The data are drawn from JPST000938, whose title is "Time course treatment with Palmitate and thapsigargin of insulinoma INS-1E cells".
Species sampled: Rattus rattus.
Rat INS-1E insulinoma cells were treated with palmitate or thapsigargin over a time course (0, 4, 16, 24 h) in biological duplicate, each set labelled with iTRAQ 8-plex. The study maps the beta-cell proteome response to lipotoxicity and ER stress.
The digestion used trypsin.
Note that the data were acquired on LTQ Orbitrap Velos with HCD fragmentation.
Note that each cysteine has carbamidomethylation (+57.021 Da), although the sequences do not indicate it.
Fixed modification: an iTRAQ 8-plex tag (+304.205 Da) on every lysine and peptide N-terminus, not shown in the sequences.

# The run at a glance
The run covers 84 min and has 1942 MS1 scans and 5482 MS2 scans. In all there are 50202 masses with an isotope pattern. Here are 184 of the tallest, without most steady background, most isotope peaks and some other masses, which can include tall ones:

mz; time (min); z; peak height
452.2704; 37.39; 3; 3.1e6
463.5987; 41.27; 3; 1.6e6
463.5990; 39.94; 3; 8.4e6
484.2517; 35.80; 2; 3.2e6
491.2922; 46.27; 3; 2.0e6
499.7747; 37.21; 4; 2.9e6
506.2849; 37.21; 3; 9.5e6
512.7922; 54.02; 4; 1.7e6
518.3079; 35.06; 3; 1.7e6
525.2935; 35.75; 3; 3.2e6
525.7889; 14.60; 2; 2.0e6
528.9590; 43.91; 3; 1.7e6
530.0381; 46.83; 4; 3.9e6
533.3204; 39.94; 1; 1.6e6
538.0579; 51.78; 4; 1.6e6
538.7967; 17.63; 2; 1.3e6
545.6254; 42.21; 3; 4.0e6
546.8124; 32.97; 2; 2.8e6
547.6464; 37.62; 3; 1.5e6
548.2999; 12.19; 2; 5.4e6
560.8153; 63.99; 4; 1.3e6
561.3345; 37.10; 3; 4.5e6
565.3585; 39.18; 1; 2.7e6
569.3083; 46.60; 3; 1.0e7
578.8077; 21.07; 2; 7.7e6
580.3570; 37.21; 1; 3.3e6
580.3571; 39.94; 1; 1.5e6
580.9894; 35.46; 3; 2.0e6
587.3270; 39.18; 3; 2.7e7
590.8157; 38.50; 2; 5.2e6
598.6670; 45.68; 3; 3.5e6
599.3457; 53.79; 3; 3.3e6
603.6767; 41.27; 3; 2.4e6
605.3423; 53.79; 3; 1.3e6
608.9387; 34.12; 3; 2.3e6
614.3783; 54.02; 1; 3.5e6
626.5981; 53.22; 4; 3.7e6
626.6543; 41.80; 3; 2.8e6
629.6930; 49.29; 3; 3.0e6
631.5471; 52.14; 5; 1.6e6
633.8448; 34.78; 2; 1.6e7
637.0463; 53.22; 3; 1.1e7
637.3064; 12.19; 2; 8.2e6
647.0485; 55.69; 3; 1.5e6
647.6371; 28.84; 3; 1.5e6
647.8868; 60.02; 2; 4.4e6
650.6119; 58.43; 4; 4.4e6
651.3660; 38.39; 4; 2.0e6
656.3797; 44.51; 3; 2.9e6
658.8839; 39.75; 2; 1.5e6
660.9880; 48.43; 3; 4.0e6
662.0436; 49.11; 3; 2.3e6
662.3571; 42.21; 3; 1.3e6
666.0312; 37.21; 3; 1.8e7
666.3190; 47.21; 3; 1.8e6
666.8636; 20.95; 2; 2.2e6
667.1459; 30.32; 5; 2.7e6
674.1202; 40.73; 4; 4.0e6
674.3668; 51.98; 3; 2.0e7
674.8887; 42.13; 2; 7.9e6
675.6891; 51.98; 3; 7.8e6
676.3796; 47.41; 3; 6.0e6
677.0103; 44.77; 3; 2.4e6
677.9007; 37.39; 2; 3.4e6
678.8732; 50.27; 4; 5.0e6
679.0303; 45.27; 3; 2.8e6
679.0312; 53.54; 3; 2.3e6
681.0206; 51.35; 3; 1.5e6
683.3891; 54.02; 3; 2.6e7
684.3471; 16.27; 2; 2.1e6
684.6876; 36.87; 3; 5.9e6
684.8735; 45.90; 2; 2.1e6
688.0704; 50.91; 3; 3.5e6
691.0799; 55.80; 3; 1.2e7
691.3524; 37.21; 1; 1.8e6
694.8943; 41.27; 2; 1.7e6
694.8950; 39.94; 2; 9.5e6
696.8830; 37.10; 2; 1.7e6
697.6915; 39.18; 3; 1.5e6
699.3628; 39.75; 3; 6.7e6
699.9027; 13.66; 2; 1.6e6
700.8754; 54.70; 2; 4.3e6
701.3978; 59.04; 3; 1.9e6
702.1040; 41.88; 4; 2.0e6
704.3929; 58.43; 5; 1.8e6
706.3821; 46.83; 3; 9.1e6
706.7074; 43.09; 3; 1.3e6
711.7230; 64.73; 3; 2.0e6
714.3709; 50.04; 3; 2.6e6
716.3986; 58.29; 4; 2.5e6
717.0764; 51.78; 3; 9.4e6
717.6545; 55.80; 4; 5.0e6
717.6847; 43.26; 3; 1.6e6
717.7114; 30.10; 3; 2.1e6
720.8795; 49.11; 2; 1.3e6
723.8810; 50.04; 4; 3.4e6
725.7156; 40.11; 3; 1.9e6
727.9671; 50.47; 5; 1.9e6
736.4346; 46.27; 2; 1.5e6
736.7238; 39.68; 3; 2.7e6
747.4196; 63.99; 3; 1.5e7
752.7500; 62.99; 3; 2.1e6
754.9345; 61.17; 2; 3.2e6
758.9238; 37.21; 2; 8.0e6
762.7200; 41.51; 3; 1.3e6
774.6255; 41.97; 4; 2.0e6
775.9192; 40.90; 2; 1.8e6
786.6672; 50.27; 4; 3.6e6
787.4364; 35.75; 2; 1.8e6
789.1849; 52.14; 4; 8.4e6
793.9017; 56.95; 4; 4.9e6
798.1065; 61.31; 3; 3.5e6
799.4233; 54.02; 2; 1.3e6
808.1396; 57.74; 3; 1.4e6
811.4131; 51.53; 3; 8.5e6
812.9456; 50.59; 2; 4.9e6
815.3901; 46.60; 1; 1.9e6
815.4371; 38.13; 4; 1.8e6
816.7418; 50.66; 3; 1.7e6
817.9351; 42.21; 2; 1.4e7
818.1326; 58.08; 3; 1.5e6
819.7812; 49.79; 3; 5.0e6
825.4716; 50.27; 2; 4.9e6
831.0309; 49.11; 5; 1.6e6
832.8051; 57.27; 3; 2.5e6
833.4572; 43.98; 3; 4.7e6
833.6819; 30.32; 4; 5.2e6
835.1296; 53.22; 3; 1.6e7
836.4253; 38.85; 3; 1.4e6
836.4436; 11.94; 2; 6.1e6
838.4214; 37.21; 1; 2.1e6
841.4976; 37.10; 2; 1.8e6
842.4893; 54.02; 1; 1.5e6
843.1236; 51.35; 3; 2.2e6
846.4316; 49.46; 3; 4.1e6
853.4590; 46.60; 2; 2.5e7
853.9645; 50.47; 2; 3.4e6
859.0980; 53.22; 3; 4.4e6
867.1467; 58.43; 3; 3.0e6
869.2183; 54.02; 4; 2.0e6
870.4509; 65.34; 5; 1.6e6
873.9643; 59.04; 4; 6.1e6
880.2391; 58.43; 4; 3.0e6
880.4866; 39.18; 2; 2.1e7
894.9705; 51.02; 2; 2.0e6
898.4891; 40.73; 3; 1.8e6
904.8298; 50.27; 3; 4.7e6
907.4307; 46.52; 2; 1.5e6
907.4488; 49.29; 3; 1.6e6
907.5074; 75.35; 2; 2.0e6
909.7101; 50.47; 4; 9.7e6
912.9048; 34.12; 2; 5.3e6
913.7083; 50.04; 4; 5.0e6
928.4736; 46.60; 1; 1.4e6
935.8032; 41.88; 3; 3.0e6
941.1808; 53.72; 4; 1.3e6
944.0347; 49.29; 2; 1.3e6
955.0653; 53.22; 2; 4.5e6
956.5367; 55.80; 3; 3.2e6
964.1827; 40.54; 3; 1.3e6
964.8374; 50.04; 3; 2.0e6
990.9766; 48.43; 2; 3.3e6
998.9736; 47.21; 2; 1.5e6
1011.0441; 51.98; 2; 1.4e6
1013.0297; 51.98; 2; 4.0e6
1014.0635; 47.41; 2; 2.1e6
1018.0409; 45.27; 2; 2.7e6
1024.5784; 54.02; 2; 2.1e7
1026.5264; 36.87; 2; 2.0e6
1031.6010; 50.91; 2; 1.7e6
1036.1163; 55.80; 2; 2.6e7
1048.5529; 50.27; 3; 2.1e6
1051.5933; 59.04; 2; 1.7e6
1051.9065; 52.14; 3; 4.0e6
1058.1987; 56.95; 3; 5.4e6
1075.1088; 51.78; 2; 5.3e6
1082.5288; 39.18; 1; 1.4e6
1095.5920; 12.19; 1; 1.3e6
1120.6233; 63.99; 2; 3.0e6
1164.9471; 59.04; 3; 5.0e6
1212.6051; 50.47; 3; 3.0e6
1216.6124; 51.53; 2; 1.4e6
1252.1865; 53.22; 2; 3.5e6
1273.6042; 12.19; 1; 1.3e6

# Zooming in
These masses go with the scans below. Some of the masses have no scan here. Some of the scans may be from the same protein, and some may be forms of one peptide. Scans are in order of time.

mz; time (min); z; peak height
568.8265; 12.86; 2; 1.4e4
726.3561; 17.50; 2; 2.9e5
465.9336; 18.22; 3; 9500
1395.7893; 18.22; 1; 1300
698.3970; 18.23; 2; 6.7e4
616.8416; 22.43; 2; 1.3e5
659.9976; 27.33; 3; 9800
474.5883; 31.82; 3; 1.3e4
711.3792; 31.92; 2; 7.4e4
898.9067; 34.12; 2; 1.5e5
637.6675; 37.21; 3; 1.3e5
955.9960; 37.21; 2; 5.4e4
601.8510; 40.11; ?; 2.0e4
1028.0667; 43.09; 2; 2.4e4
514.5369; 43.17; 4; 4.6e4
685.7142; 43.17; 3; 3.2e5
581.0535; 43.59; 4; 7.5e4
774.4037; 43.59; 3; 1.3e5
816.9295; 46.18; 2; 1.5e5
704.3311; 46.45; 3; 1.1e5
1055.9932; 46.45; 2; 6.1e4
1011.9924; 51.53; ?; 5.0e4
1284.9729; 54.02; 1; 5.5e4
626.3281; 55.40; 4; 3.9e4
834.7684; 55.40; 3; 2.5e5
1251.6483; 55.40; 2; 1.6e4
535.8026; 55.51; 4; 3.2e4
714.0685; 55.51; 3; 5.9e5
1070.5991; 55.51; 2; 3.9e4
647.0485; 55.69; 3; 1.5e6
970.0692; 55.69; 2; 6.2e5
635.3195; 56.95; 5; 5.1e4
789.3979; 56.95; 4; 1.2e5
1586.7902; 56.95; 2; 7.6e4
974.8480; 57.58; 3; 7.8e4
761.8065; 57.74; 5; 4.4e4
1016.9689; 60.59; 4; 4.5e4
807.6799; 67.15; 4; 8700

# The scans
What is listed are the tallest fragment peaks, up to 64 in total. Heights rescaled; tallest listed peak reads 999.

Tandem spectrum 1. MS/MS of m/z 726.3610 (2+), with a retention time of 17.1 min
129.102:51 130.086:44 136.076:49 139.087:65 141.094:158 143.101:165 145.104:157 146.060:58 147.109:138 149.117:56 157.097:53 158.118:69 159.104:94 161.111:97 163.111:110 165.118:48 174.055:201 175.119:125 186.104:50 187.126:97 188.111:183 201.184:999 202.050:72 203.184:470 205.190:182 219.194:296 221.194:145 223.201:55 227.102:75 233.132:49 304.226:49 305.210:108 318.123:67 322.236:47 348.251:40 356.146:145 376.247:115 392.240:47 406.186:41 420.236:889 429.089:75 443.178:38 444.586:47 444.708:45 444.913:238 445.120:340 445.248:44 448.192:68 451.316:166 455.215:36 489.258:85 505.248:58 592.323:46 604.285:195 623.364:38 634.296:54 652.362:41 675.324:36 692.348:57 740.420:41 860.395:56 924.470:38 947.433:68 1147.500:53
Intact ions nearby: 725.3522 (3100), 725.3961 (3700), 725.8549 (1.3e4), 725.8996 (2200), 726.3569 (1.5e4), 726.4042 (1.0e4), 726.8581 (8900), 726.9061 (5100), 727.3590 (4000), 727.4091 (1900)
Labelled peaks:
175.119 → y1
376.247 → b1
305.210 → whole tag
318.123 → y2-NH3
505.248 → y4
860.395 → y7
634.296 → y5
592.323 → b3
406.186 → y3
348.251 → a1
Matches:
* AESPEEVACR (prob. 90%)
Source protein: E3 ubiquitin-protein ligase HUWE1 (Huwe1, P51593, Rattus norvegicus)

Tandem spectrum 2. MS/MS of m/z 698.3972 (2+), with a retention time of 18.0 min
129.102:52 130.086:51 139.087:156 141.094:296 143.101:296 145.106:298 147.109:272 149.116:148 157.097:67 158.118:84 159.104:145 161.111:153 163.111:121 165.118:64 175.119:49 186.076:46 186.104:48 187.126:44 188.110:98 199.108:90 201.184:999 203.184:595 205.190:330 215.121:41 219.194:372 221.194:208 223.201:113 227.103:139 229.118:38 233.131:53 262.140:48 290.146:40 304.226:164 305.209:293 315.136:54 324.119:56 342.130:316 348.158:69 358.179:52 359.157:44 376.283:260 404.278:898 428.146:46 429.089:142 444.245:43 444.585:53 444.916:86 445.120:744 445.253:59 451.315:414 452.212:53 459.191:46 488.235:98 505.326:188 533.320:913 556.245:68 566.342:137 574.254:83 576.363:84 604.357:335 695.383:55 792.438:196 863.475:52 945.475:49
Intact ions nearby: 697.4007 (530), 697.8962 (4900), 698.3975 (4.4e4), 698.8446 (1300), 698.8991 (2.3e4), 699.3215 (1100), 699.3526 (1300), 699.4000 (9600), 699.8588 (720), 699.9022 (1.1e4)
Labelled peaks:
533.320 → b2
404.278 → b1
451.315 → y1
604.357 → b3
342.130 → int(PED)
305.209 → whole tag
376.283 → a1
792.438 → y4
505.326 → a2
566.342 → y2
576.363 → a3
324.119 → int(PED-H2O)
695.383 → y3
863.475 → y5
945.475 → b6
Matches:
* VEAPEDK (prob. 99%)
Source protein: Heat shock 70 kDa protein 4L (Hspa4l, F7F2F3, Rattus norvegicus)

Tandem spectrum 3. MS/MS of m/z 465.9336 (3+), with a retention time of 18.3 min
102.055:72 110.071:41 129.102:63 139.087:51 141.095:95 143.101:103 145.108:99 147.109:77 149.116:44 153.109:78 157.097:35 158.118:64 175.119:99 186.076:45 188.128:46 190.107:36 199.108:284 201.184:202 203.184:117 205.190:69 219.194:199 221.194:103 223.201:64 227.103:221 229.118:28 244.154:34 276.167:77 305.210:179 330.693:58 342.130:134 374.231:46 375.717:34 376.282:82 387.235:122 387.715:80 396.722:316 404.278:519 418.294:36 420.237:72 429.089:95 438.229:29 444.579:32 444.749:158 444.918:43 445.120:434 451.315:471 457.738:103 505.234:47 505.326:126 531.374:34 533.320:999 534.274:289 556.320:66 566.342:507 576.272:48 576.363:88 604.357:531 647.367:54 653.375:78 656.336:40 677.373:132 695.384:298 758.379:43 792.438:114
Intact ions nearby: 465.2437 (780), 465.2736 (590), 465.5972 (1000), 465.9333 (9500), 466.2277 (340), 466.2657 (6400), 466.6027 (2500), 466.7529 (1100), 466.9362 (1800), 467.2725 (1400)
Same neutral mass as scan 2, at another charge and at about the same time. The peaks in common include scan 2's b1, b2, b3, y1, y2, y3 and y4.
Labelled peaks:
533.320 → b2
604.357 → b3
404.278 → b1
566.342 → y2
451.315 → y1
396.722 → y4++
695.384 → y3
199.108 → int(PE-CO)
227.103 → int(PE)
305.210 → whole tag
342.130 → int(PED)
677.373 → y3-H2O
505.326 → a2
792.438 → y4
576.363 → a3
376.282 → a1
387.715 → y4-H2O++
102.055 → imm(E)
Matches:
* VEAPEDK (prob. 99%)
Source protein: Heat shock 70 kDa protein 4L (Hspa4l, F7F2F3, Rattus norvegicus)

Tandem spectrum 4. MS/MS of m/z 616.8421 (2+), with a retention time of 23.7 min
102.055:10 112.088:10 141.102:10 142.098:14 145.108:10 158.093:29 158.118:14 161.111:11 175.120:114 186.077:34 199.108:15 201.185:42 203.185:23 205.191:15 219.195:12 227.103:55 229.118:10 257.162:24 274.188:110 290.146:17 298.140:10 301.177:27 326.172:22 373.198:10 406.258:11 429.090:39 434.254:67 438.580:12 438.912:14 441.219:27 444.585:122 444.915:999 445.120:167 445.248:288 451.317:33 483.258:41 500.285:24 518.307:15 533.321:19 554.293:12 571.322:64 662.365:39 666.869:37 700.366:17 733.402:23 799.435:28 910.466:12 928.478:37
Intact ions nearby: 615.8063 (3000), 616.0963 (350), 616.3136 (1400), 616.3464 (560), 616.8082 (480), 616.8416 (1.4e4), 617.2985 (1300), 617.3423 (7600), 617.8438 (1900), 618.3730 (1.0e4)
Labelled peaks:
175.120 → y1
274.188 → y2
434.254 → b1
571.322 → y5
483.258 → y4-NH3
662.365 → b3
158.093 → y1-NH3
799.435 → y7
500.285 → y4
257.162 → y2-NH3
733.402 → b4
326.172 → int(PEV)
533.321 → b2
700.366 → y6
554.293 → y5-NH3
406.258 → a1
102.055 → imm(E)
112.088 → imm(R-NH3)
298.140 → int(EAP)
Matches:
* EVEAPEVR (prob. 99%)
Source protein: Trafficking protein particle complex subunit 14 (Trappc14, A0A0G2KAX2, Rattus norvegicus)

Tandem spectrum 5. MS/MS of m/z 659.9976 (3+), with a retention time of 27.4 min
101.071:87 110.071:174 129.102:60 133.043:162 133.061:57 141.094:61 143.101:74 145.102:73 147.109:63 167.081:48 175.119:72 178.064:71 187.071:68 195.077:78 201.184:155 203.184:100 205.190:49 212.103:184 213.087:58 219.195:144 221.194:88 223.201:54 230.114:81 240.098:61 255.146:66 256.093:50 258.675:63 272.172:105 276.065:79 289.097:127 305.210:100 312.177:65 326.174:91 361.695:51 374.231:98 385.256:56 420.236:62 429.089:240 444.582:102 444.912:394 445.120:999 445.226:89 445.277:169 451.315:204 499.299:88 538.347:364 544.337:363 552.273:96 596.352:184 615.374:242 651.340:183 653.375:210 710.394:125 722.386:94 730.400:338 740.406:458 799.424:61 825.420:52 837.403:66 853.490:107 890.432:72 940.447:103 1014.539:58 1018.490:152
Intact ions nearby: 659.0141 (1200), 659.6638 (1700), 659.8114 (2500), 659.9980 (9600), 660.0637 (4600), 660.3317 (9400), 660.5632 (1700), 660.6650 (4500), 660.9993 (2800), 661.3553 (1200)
Labelled peaks: no ion series assigned
Matches: no confident match

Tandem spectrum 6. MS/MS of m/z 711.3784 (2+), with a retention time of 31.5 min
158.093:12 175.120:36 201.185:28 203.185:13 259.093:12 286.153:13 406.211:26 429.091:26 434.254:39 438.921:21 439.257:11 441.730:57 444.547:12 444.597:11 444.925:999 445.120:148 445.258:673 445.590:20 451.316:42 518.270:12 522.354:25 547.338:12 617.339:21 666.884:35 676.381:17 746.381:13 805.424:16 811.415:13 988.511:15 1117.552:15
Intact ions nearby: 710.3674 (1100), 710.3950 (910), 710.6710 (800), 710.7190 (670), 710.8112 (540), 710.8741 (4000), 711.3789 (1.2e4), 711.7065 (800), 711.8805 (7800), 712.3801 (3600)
Labelled peaks:
434.254 → b1
175.120 → y1
617.339 → y5
676.381 → b3
805.424 → b4
988.511 → y8
286.153 → y2-NH3
746.381 → y6
158.093 → y1-NH3
518.270 → y4
547.338 → b2
Matches:
* ELEEVSQQR (prob. 90%)
Source protein: Vacuolar protein sorting-associated protein 54 (Vps54, Q9JMK8, Rattus norvegicus)

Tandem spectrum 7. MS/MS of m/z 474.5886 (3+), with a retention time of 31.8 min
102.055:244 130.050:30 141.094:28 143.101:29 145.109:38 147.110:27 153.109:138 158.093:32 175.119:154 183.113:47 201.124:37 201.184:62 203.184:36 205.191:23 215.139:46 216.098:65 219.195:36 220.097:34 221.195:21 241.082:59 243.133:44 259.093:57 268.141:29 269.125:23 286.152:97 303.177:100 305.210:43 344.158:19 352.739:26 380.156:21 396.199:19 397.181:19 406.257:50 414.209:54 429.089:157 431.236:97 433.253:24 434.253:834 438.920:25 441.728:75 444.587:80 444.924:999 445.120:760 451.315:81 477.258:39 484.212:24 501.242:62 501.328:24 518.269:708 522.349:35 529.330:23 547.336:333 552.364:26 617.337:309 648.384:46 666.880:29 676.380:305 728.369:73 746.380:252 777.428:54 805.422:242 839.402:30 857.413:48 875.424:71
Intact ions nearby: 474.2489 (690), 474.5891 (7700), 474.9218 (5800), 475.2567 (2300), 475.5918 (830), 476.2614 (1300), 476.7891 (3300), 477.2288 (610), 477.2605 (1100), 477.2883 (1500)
The same neutral mass as scan 6, at another charge and at about the same time. The peaks in common include scan 6's b1, b2, b3, b4, y1, y4, y5 and y6.
Labelled peaks:
434.253 → b1
518.269 → y4
547.336 → b2
617.337 → y5
676.380 → b3
746.380 → y6
102.055 → imm(E)
805.422 → b4
175.119 → y1
303.177 → y2
286.152 → y2-NH3
431.236 → y3
728.369 → y6-H2O
875.424 → y7
216.098 → int(SQ)
501.242 → y4-NH3
241.082 → int(EE-H2O)
259.093 → int(EE)
414.209 → y3-NH3
777.428 → a4
406.257 → a1
857.413 → y7-H2O
215.139 → int(LE-CO)
648.384 → a3
243.133 → int(LE)
305.210 → whole tag
158.093 → y1-NH3
529.330 → b2-H2O
344.158 → int(SQQ)
Matches:
* ELEEVSQQR (prob. 99%)
Source protein: Vacuolar protein sorting-associated protein 54 (Vps54, Q9JMK8, Rattus norvegicus)

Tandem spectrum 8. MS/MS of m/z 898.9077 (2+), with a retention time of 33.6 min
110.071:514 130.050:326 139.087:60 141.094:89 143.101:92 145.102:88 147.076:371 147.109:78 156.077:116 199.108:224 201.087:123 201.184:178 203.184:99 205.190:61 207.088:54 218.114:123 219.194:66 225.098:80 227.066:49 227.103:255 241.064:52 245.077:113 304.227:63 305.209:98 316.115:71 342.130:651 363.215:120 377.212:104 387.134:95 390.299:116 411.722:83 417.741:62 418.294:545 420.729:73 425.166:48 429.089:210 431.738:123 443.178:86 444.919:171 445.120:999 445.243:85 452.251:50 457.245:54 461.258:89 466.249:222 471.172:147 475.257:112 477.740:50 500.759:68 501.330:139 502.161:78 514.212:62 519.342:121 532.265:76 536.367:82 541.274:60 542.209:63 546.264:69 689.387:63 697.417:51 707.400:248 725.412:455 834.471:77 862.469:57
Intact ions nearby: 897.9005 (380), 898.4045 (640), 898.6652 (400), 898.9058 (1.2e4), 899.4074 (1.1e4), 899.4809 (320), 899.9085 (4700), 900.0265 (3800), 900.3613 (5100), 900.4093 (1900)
Labelled peaks: no ion series assigned
Matches: unassigned

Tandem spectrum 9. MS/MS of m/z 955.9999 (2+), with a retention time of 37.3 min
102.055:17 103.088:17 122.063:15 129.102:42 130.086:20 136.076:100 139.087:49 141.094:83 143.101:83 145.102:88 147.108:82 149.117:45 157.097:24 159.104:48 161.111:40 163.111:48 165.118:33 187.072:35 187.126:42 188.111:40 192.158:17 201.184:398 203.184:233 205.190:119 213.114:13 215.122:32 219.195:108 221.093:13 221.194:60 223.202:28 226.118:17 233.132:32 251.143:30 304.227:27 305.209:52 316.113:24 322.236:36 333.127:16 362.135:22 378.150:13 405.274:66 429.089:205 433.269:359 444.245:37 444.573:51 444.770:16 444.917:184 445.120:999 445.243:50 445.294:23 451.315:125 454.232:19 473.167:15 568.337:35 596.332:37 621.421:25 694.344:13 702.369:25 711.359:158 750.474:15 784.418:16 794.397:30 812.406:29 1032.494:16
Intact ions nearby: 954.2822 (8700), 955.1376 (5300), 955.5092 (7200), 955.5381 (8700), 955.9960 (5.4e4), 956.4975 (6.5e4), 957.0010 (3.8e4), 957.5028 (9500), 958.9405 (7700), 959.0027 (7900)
Labelled peaks:
433.269 → b1
711.359 → b3
451.315 → y1
136.076 → imm(Y)
405.274 → a1
305.209 → whole tag
596.332 → b2
568.337 → a2
794.397 → b4-H2O
812.406 → b4
621.421 → y3
316.113 → int(GEE)
102.055 → imm(E)
784.418 → a4
1032.494 → b6
Matches:
* QYDTYGEEGLK (prob. 99%)
Source protein: DnaJ homolog subfamily B member 11 (Dnajb11, Q6TUG0, Rattus norvegicus)

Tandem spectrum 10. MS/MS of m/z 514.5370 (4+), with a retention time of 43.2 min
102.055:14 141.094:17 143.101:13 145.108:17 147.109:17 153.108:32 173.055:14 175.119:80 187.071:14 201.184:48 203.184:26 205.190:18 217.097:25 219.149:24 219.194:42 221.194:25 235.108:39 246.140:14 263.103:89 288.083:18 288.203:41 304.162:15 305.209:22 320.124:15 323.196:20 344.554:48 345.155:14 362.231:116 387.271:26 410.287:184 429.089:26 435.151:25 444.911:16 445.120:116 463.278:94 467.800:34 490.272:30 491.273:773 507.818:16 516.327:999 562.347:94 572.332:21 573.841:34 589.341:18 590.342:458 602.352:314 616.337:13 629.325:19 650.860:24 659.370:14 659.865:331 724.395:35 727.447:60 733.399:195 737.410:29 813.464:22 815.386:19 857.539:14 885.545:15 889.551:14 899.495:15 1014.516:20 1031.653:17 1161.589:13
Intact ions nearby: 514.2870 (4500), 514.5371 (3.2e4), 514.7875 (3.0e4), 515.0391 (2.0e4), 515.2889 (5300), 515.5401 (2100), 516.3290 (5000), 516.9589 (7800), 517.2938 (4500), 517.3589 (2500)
Labelled peaks:
516.327 → y6++
491.273 → b2
590.342 → b3
659.865 → y9++
602.352 → y8++
733.399 → y10++
410.287 → y4++
362.231 → b1
463.278 → a2
562.347 → a3
263.103 → int(FD)
175.119 → y1
344.554 → y6+++
288.203 → y2
235.108 → int(FD-CO)
724.395 → y10-H2O++
467.800 → y5++
573.841 → y7++
737.410 → b4
387.271 → y3
435.151 → int(FDGD)
650.860 → y9-H2O++
305.209 → whole tag
572.332 → b3-H2O
288.083 → int(DGD)
1031.653 → y6
507.818 → y6-NH3++
320.124 → int(FDG)
102.055 → imm(E)
173.055 → int(DG)
857.539 → int(PDKVL)
Matches:
* GEVFDGDPDKVLR (prob. 99%)
Source protein: Mitochondrial import inner membrane translocase subunit TIM44 (Timm44, O35094, Rattus norvegicus)

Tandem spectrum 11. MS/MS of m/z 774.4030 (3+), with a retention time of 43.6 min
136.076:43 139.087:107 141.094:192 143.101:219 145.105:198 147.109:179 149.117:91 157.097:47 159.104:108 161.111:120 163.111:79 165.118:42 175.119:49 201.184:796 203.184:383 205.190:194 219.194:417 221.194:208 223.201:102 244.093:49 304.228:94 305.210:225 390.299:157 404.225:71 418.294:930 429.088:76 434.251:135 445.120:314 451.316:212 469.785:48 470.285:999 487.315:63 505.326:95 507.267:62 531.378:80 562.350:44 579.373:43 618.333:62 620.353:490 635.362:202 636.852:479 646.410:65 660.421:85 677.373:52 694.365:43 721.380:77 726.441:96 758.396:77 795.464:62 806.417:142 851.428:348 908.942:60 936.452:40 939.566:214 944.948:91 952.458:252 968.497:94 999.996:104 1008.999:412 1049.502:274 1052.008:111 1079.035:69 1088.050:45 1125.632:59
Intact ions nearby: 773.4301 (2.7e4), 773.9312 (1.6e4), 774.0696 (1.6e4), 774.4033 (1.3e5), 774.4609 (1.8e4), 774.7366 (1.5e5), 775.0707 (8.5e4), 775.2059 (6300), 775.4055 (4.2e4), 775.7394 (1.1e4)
Labelled peaks:
470.285 → y5++
418.294 → b1
620.353 → b3
636.852 → y8++
851.428 → y12++
1049.502 → b7
952.458 → y14++
305.210 → whole tag
939.566 → y5
451.316 → y1
390.299 → a1
806.417 → b5
726.441 → y3
505.326 → b2
758.396 → y10++
487.315 → b2-H2O
908.942 → y13++
1125.632 → y7
677.373 → b4
244.093 → int(QD)
562.350 → y2-NH3
694.365 → y9++
579.373 → y2
Matches:
* LSDGEQDFADGRFQK (prob. 99%)
Source protein: BCLAF1 and THRAP3 family member 3 (Bclaf3, B2GUW9, Rattus norvegicus)

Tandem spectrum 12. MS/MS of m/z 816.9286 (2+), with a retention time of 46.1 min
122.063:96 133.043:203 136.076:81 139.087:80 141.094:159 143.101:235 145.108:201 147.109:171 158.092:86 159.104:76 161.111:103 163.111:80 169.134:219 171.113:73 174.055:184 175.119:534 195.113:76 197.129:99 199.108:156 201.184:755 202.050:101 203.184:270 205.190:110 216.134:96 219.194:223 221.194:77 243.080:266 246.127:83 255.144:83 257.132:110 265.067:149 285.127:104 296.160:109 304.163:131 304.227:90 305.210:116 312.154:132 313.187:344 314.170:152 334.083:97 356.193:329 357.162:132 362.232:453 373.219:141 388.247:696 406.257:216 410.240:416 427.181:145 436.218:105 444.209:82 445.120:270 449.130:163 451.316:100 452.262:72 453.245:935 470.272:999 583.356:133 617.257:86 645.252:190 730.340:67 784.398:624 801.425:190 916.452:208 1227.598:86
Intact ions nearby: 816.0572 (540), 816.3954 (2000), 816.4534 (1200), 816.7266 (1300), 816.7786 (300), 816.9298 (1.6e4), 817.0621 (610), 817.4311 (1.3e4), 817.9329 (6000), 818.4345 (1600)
Labelled peaks: no ion series assigned
Matches: no reliable match

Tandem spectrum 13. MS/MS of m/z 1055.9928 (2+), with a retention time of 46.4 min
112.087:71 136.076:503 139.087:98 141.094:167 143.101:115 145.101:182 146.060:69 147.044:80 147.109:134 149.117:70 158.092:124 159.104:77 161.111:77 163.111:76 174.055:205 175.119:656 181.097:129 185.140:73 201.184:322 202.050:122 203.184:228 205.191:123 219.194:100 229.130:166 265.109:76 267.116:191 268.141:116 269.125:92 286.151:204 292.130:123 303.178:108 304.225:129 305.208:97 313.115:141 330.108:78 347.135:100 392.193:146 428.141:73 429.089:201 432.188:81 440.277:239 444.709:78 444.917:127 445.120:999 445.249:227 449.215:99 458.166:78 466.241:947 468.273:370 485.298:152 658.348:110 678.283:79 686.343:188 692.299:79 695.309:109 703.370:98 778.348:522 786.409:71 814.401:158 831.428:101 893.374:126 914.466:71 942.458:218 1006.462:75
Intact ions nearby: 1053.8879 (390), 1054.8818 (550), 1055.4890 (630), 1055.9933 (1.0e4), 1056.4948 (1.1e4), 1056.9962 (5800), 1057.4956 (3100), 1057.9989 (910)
Labelled peaks:
466.241 → y3
175.119 → y1
778.348 → y6-CH4SO
136.076 → imm(Y)
468.273 → b1
440.277 → a1
942.458 → b4
286.151 → y2-NH3
686.343 → b2
814.401 → b3
893.374 → y7-CH4SO
158.092 → y1-NH3
658.348 → a2
695.309 → y5
303.178 → y2
449.215 → y3-NH3
305.208 → whole tag
678.283 → y5-NH3
1006.462 → y8-CH4SO
914.466 → a4
786.409 → a3
112.087 → imm(R-NH3)
Matches:
* YW[+31.9898]QQVIDM[+15.9949]NDYQR (prob. 90%)
Source protein: UDP-glucose 6-dehydrogenase (Ugdh, A6JDD9, Rattus norvegicus)

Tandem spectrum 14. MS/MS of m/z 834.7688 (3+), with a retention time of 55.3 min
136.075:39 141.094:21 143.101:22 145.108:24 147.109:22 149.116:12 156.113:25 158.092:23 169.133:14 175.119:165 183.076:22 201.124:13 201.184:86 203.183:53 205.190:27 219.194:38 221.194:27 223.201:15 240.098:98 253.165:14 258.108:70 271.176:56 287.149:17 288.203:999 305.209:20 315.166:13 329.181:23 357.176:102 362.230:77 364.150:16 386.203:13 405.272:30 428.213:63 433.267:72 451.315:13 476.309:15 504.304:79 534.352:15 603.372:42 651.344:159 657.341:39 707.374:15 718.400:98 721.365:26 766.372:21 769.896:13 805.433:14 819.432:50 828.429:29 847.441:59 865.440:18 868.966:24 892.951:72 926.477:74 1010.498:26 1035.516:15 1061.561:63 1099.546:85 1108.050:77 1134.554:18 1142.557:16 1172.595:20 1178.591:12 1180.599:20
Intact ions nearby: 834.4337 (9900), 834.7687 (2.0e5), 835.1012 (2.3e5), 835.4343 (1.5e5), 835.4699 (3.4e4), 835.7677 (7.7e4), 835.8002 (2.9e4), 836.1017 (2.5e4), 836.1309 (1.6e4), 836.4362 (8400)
Labelled peaks:
288.203 → y2
175.119 → y1
651.344 → y5
357.176 → int(AAVD)
718.400 → b5
1099.546 → b17-NH3++
504.304 → b3
1108.050 → b17++
362.230 → b1
926.477 → b14++
433.267 → b2
892.951 → y14++
1061.561 → y9
847.441 → b6
271.176 → y2-NH3
819.432 → b12++
603.372 → b4
657.341 → b9++
136.075 → imm(Y)
405.272 → a2
828.429 → y13++
1010.498 → b7
721.365 → b10++
868.966 → b13++
158.092 → y1-NH3
766.372 → y6
305.209 → whole tag
1172.595 → y10-NH3
865.440 → y7
364.150 → int(DTF)
1035.516 → y17++
476.309 → a3
769.896 → b11++
386.203 → y3-NH3
Matches:
* GAAVDEYFRQPVVDTFDIR (prob. 99%)
Source protein: Histone-arginine methyltransferase CARM1 (Carm1, Q4AE70, Rattus norvegicus)

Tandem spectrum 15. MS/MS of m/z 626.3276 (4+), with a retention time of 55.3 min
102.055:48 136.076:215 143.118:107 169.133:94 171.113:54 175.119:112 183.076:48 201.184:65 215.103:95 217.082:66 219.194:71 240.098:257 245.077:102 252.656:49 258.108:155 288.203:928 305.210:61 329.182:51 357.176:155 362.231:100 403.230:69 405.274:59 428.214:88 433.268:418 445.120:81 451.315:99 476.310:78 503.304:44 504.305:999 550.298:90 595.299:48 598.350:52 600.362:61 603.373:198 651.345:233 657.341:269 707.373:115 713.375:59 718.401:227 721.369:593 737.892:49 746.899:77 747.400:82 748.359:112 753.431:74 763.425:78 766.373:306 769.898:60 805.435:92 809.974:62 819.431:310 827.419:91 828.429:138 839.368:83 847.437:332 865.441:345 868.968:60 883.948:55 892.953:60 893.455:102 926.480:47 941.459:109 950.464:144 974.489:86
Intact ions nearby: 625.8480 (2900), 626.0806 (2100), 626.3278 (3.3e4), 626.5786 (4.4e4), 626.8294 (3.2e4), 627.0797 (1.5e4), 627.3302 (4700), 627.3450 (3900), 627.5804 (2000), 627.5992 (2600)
The same neutral mass as scan 14, at another charge and at about the same time. Shared peaks include scan 14's b14++, y1, y2, y5, y6, y7, y13++ and y14++.
Labelled peaks:
504.305 → b3
288.203 → y2
721.369 → b10++
433.268 → b2
865.441 → y7
847.437 → b6
819.431 → b12++
766.373 → y6
657.341 → b9++
651.345 → y5
718.401 → b5
136.076 → imm(Y)
603.373 → b4
357.176 → int(AAVD)
950.464 → y15++
828.429 → y13++
748.359 → y6-H2O
175.119 → y1
941.459 → y15-H2O++
143.118 → int(AV-CO)
245.077 → int(DE)
893.455 → y14++ iso1
362.231 → b1
215.103 → int(VD)
550.298 → y4
747.400 → y12++ iso1
476.310 → a3
746.899 → y12++
403.230 → y3
217.082 → int(DT)
305.210 → whole tag
892.953 → y14++
769.898 → b11++
868.968 → b13++
405.274 → a2
883.948 → y14-H2O++
171.113 → int(AV)
737.892 → y12-H2O++
595.299 → int(YFRQ)
102.055 → imm(E)
926.480 → b14++
Matches:
* GAAVDEYFRQPVVDTFDIR (prob. 99%)
Source protein: Histone-arginine methyltransferase CARM1 (Carm1, Q4AE70, Rattus norvegicus)

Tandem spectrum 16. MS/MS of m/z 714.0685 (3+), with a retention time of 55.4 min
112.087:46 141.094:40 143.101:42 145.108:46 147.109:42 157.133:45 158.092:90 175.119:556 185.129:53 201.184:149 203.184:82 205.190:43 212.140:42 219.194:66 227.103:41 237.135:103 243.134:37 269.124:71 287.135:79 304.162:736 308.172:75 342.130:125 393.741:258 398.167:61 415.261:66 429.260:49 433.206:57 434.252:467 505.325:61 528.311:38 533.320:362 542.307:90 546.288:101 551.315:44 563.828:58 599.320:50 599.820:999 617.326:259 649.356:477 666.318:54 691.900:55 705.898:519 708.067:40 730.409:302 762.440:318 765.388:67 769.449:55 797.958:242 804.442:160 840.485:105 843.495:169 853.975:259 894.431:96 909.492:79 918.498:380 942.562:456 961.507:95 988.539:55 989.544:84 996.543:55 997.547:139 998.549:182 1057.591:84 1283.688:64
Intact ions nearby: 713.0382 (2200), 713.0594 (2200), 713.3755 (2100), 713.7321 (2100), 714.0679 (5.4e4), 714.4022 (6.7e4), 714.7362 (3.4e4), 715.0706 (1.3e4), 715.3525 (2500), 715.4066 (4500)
Labelled peaks:
599.820 → b8++
304.162 → y2
175.119 → y1
705.898 → b10++
649.356 → b9++
434.252 → b1
942.562 → y8
533.320 → b2
762.440 → b11++
730.409 → y6
617.326 → y5
853.975 → y15++
393.741 → b4++
797.958 → b12++
843.495 → y7
804.442 → y14++
342.130 → int(PED)
840.485 → b5-NH3
546.288 → y4
158.092 → y1-NH3
542.307 → b7++
1057.591 → y9
287.135 → y2-NH3
1283.688 → y11
505.325 → a2
433.206 → y3
769.449 → b4-NH3
666.318 → int(PRAPED)
185.129 → int(LA)
599.320 → y5-H2O
429.260 → b5++
112.087 → imm(R-NH3)
157.133 → int(LA-CO)
227.103 → int(PE)
708.067 → prec-H2O+++
243.134 → int(LE)
Matches:
* EVPRAPEDVILALEER (prob. 99%)
Source protein: U6 small nuclear RNA (adenine-(43)-N(6))-methyltransferase (Mettl16, D3Z9M1, Rattus norvegicus)

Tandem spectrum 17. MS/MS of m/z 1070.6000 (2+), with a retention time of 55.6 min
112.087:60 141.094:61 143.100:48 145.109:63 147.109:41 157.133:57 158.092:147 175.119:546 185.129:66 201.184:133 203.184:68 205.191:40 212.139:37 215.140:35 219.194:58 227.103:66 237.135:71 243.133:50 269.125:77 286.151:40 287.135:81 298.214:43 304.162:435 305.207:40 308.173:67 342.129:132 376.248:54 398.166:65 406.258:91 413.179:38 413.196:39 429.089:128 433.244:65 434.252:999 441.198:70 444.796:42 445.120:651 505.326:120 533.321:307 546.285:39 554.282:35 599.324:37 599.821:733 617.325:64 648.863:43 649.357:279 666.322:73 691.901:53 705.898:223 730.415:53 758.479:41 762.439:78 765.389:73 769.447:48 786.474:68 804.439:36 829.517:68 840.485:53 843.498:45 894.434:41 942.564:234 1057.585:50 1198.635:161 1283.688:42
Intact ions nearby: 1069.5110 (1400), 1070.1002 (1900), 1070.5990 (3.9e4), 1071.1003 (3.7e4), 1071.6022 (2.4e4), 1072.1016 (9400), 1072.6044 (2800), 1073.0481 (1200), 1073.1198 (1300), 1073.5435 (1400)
Same neutral mass as scan 16, at another charge and at about the same time. The peaks in common include scan 16's y4, y5, y6, y7, y8, y9, y11 and y14++.
Labelled peaks:
434.252 → b1
599.821 → b8++
175.119 → y1
304.162 → y2
533.321 → b2
649.357 → b9++
942.564 → y8
705.898 → b10++
1198.635 → b8
158.092 → y1-NH3
342.129 → int(PED)
505.326 → a2
406.258 → a1
287.135 → y2-NH3
762.439 → b11++
666.322 → int(PRAPED)
441.198 → int(PEDV)
786.474 → b4
185.129 → int(LA)
227.103 → int(PE)
617.325 → y5
112.087 → imm(R-NH3)
157.133 → int(LA-CO)
730.415 → y6
840.485 → b5-NH3
243.133 → int(LE)
1057.585 → y9
769.447 → b4-NH3
843.498 → y7
298.214 → int(ILA)
1283.688 → y11
758.479 → a4
286.151 → y2-H2O
305.207 → whole tag
546.285 → y4
599.324 → y5-H2O
804.439 → y14++
215.140 → int(LE-CO)
554.282 → int(PEDVI)
Matches:
* EVPRAPEDVILALEER (prob. 99%)
Source protein: U6 small nuclear RNA (adenine-(43)-N(6))-methyltransferase (Mettl16, D3Z9M1, Rattus norvegicus)

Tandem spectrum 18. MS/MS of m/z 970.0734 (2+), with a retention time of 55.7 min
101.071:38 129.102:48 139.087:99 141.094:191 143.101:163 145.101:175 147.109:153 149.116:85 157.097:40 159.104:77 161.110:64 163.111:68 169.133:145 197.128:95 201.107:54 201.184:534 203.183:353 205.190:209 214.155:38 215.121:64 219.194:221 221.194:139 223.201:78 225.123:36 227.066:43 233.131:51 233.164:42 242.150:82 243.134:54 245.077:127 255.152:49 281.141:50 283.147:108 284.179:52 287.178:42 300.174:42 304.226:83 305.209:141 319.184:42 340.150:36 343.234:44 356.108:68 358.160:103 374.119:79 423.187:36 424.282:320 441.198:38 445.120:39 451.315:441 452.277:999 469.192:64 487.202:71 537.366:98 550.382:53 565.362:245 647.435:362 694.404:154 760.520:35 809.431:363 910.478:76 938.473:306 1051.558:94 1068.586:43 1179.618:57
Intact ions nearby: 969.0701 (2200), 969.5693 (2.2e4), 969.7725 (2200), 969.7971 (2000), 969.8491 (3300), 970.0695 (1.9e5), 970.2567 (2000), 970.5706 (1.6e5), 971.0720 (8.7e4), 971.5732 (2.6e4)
Labelled peaks:
452.277 → b1
451.315 → y1
809.431 → b4
647.435 → y3
424.282 → a1
938.473 → b5
565.362 → b2
694.404 → b3
169.133 → int(PV-CO)
305.209 → whole tag
245.077 → int(ED)
358.160 → int(IED)
537.366 → a2
197.128 → int(PV)
1051.558 → b6
242.150 → int(LQ)
374.119 → int(EDE)
910.478 → a5
487.202 → int(IEDE)
356.108 → int(EDE-H2O)
1179.618 → b7
243.134 → int(IE)
550.382 → y2
227.066 → int(ED-H2O)
214.155 → int(LQ-CO)
101.071 → imm(Q)
225.123 → int(IE-H2O)
340.150 → int(IED-H2O)
760.520 → y4
Matches:
* FIEDELQIPVK (prob. 99%)
Source protein: Adenylosuccinate synthetase isozyme 2 (Adss2, A6JGD7, Rattus norvegicus)

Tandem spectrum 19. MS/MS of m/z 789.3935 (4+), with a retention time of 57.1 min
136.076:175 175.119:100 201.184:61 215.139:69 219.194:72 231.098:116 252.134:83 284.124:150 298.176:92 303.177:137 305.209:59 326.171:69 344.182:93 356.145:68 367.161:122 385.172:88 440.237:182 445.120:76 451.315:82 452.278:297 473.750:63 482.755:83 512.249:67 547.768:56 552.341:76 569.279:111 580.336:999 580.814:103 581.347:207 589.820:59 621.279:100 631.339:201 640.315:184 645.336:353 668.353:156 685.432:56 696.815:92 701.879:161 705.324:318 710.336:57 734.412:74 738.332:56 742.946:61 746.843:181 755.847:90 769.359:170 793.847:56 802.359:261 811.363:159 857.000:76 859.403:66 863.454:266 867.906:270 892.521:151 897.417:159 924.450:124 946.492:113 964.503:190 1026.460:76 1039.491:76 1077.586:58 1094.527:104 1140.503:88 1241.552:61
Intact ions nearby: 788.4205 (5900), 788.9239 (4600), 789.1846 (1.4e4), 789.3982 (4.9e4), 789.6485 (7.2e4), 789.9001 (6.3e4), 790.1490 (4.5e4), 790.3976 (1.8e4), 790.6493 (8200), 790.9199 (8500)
Labelled peaks:
580.336 → b2
705.324 → y12++
452.278 → b1
867.906 → y15++
863.454 → b5
802.359 → y14-H2O++
581.347 → b2 iso1
964.503 → b6
640.315 → y5
440.237 → y3
746.843 → y13++
769.359 → y6
897.417 → y7
811.363 → y14++
284.124 → int(PGE)
303.177 → y2
924.450 → y16++
231.098 → int(ET)
946.492 → b6-H2O
569.279 → y4
621.279 → y10++
175.119 → y1
344.182 → int(ETL)
696.815 → y12-NH3++
385.172 → int(PGET)
1140.503 → y9
252.134 → int(T[-18.0106]PA)
1039.491 → y18++
552.341 → a2
1026.460 → y8
734.412 → b4
326.171 → int(LET[-18.0106])
215.139 → int(TL)
1241.552 → y10
305.209 → whole tag
1077.586 → b7
738.332 → y13-NH3++
Matches:
* FQPGETLTEILET[-18.0106]PATNEQEAEHQR (prob. 65%)
* FQPGETLTEILE[-18.0106]TPATNEQEAEHQR (prob. 20%)
The fragments leave the site open.
Source protein: IQ motif containing GTPase activating protein 1 (Iqgap1, A0A8I6AJK7, Rattus norvegicus)

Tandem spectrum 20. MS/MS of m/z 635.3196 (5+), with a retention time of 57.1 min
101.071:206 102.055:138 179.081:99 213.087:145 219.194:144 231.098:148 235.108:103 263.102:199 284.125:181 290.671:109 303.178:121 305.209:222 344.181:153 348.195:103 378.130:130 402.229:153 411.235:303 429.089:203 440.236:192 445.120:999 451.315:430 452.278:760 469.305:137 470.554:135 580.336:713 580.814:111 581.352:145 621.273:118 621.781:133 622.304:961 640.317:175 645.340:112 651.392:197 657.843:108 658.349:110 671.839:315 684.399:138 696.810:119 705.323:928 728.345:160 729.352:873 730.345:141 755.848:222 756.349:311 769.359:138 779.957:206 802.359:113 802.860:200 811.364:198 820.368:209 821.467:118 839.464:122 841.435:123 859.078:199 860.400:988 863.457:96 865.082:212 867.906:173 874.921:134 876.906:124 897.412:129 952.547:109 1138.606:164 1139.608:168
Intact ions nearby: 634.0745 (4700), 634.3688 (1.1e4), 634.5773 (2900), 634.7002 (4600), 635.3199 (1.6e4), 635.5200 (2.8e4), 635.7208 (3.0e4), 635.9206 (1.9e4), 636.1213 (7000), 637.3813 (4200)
Labelled peaks:
622.304 → y5-H2O
705.323 → y12++
452.278 → b1
580.336 → b2
756.349 → y13++ iso1
755.848 → y13++
305.209 → whole tag
865.082 → y23+++
820.368 → y14++
101.071 → imm(Q)
811.364 → y14-H2O++
440.236 → y3
284.125 → int(PGE)
640.317 → y5
867.906 → y15-H2O++
344.181 → int(ETL)
102.055 → imm(E)
769.359 → y6
470.554 → y12+++
621.781 → y10++ iso1
897.412 → y7
876.906 → y15++
303.178 → y2
696.810 → y12-NH3++
621.273 → y10++
863.457 → b5
Matches:
* FQPGETLTEILETPATNEQEAEHQR (prob. 99%)
Source protein: IQ motif containing GTPase activating protein 1 (Iqgap1, A0A8I6AJK7, Rattus norvegicus)

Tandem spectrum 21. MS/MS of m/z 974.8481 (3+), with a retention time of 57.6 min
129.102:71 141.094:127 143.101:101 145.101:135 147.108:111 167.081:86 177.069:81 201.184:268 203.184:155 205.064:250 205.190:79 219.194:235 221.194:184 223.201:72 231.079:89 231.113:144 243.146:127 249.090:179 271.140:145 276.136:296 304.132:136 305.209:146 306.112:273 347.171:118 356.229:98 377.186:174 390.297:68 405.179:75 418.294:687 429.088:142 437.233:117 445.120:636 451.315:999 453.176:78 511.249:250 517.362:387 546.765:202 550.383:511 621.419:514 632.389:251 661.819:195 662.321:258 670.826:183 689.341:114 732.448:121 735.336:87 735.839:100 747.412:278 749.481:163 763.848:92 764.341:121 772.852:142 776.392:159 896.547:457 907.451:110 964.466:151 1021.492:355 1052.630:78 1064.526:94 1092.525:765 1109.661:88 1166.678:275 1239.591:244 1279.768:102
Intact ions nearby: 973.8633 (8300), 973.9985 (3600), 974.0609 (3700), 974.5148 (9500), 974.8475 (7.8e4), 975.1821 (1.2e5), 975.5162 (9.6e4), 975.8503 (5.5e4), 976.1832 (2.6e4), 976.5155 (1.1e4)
Labelled peaks:
451.315 → y1
1092.525 → b8
418.294 → b1
621.419 → y3
550.383 → y2
896.547 → y5
517.362 → b2
1021.492 → b7
276.136 → int(FQ)
747.412 → b4
1166.678 → y9
306.112 → int(TM[+15.9949]G)
632.389 → b3
205.064 → int(M[+15.9949]G)
1239.591 → b9
249.090 → int(TM[+15.9949])
377.186 → int(GAFT)
749.481 → y4
964.466 → b6
305.209 → whole tag
271.140 → int(GGGV)
304.132 → int(M[+15.9949]GV)
732.448 → y4-NH3
347.171 → int(FQA)
907.451 → b5
1279.768 → y10
1064.526 → a8
231.079 → int(TM[+15.9949]-H2O)
1109.661 → y8
177.069 → int(M[+15.9949]G-CO)
453.176 → int(FTM[+15.9949]G)
1052.630 → y7
405.179 → int(TM[+15.9949]GV)
390.297 → a1
Matches:
* IVDDCGGAFTM[+15.9949]GVIGGGVFQAVK (prob. 99%)
Source protein: Translocase of inner mitochondrial membrane 17b (Timm17b, A0A8J8XD91, Rattus norvegicus)

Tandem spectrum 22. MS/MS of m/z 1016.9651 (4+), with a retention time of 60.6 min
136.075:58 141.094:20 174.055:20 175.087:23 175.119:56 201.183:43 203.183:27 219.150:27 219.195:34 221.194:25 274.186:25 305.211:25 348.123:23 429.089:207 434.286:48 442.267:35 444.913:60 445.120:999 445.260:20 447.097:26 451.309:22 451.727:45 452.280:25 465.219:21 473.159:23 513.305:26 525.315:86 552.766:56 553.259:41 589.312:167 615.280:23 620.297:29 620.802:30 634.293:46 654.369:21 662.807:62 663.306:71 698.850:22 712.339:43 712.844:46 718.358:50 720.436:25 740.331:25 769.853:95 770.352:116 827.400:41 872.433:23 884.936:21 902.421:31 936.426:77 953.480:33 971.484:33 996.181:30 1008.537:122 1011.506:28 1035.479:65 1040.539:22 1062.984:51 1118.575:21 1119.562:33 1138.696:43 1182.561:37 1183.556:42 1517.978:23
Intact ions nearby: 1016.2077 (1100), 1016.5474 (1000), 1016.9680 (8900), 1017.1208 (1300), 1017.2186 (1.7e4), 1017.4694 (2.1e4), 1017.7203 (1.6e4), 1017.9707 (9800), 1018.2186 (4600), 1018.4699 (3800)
Labelled peaks: no ion series assigned
Matches: no reliable match

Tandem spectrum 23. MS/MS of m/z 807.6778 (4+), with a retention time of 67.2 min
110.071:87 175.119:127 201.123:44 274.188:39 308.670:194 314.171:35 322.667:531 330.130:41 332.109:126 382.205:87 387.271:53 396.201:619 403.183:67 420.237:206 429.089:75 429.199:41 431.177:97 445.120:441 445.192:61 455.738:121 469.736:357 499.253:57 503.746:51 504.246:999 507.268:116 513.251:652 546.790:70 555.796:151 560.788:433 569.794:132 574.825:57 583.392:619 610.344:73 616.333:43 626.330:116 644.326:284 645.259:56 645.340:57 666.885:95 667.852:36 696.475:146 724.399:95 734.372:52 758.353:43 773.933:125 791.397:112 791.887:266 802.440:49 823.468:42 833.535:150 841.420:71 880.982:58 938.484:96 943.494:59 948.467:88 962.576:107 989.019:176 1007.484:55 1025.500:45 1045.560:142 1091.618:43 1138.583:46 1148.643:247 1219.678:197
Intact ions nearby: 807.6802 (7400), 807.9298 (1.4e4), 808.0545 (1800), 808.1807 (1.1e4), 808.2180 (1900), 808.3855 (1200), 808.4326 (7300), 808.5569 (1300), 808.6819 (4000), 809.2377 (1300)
Labelled peaks:
504.246 → b6-H2O++
513.251 → b6++
396.201 → b4++
583.392 → y5
322.667 → b3++
560.788 → b7-H2O++
469.736 → b5++
644.326 → b3
791.887 → b11++
1148.643 → y10
420.237 → b1
1219.678 → y11
989.019 → y18++
833.535 → y7
696.475 → y6
1045.560 → y19++
569.794 → b7++
175.119 → y1
332.109 → int(TDD)
773.933 → y14++
507.268 → b2
626.330 → b8++
791.397 → b4
962.576 → y8
431.177 → int(TDDV)
724.399 → y13++
666.885 → y12++
948.467 → b14++
110.071 → imm(H)
610.344 → y11++
841.420 → b12++
445.192 → int(ITDD)
880.982 → y16++
574.825 → y10++
645.340 → b3 iso1
1007.484 → b6-H2O
387.271 → y3
734.372 → b10++
1138.583 → b7
1025.500 → b6
201.123 → int(SI)
616.333 → a3
1091.618 → y9
823.468 → y15++
330.130 → int(DDV)
429.199 → int(DDVV)
274.188 → y2
667.852 → b9-H2O++
314.171 → int(DVV)
Matches:
* DSHFFSIITDDVVDIAGEEHLPVLVR (prob. 99%)
Source protein: THAP domain containing 12 (Thap12, A0A0G2K8V6, Rattus norvegicus)

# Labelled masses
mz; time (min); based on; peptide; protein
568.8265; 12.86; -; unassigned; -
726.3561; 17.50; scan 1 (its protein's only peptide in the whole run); AESPEEVACR; Huwe1 (rests on one peptide)
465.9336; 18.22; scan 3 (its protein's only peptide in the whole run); VEAPEDK; Hspa4l (rests on one peptide)
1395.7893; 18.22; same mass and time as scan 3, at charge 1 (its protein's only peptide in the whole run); VEAPEDK; Hspa4l (rests on one peptide)
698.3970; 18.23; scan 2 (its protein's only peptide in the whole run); VEAPEDK; Hspa4l (rests on one peptide)
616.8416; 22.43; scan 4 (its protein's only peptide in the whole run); EVEAPEVR; Trappc14 (rests on one peptide)
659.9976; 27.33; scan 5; unassigned; -
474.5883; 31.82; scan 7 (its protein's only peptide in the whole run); ELEEVSQQR; Vps54 (rests on one peptide)
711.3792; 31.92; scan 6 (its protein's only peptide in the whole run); ELEEVSQQR; Vps54 (rests on one peptide)
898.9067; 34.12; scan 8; unassigned; -
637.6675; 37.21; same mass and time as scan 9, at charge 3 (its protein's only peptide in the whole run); QYDTYGEEGLK; Dnajb11 (rests on one peptide)
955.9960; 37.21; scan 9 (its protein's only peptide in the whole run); QYDTYGEEGLK; Dnajb11 (rests on one peptide)
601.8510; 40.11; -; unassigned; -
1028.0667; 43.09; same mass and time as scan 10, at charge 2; GEVFDGDPDKVLR; Timm44
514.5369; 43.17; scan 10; GEVFDGDPDKVLR; Timm44
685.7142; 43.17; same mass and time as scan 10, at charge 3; GEVFDGDPDKVLR; Timm44
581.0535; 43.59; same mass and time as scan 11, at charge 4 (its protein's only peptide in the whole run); LSDGEQDFADGRFQK; Bclaf3 (rests on one peptide)
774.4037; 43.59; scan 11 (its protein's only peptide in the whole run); LSDGEQDFADGRFQK; Bclaf3 (rests on one peptide)
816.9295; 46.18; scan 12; unassigned; -
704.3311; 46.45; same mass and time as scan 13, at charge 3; YW[+31.9898]QQVIDM[+15.9949]NDYQR; Ugdh
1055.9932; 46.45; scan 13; YW[+31.9898]QQVIDM[+15.9949]NDYQR; Ugdh
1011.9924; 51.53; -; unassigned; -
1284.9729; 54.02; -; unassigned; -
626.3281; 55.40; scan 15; GAAVDEYFRQPVVDTFDIR; Carm1
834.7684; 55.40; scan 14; GAAVDEYFRQPVVDTFDIR; Carm1
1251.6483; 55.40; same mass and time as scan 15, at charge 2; GAAVDEYFRQPVVDTFDIR; Carm1
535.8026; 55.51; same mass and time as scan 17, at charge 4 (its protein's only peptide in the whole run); EVPRAPEDVILALEER; Mettl16 (rests on one peptide)
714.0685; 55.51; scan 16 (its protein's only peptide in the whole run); EVPRAPEDVILALEER; Mettl16 (rests on one peptide)
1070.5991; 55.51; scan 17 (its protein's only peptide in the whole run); EVPRAPEDVILALEER; Mettl16 (rests on one peptide)
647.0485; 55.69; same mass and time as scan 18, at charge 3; FIEDELQIPVK; Adss2
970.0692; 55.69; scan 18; FIEDELQIPVK; Adss2
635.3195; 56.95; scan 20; FQPGETLTEILETPATNEQEAEHQR; Iqgap1
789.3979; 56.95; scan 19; FQPGETLTEILET[-18.0106]PATNEQEAEHQR (site uncertain); Iqgap1
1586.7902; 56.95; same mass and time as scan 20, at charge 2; FQPGETLTEILETPATNEQEAEHQR; Iqgap1
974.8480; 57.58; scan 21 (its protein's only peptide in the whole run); IVDDCGGAFTM[+15.9949]GVIGGGVFQAVK; Timm17b (rests on one peptide)
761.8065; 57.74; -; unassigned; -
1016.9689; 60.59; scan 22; unassigned; -
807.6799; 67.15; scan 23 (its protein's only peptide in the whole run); DSHFFSIITDDVVDIAGEEHLPVLVR; Thap12 (rests on one peptide)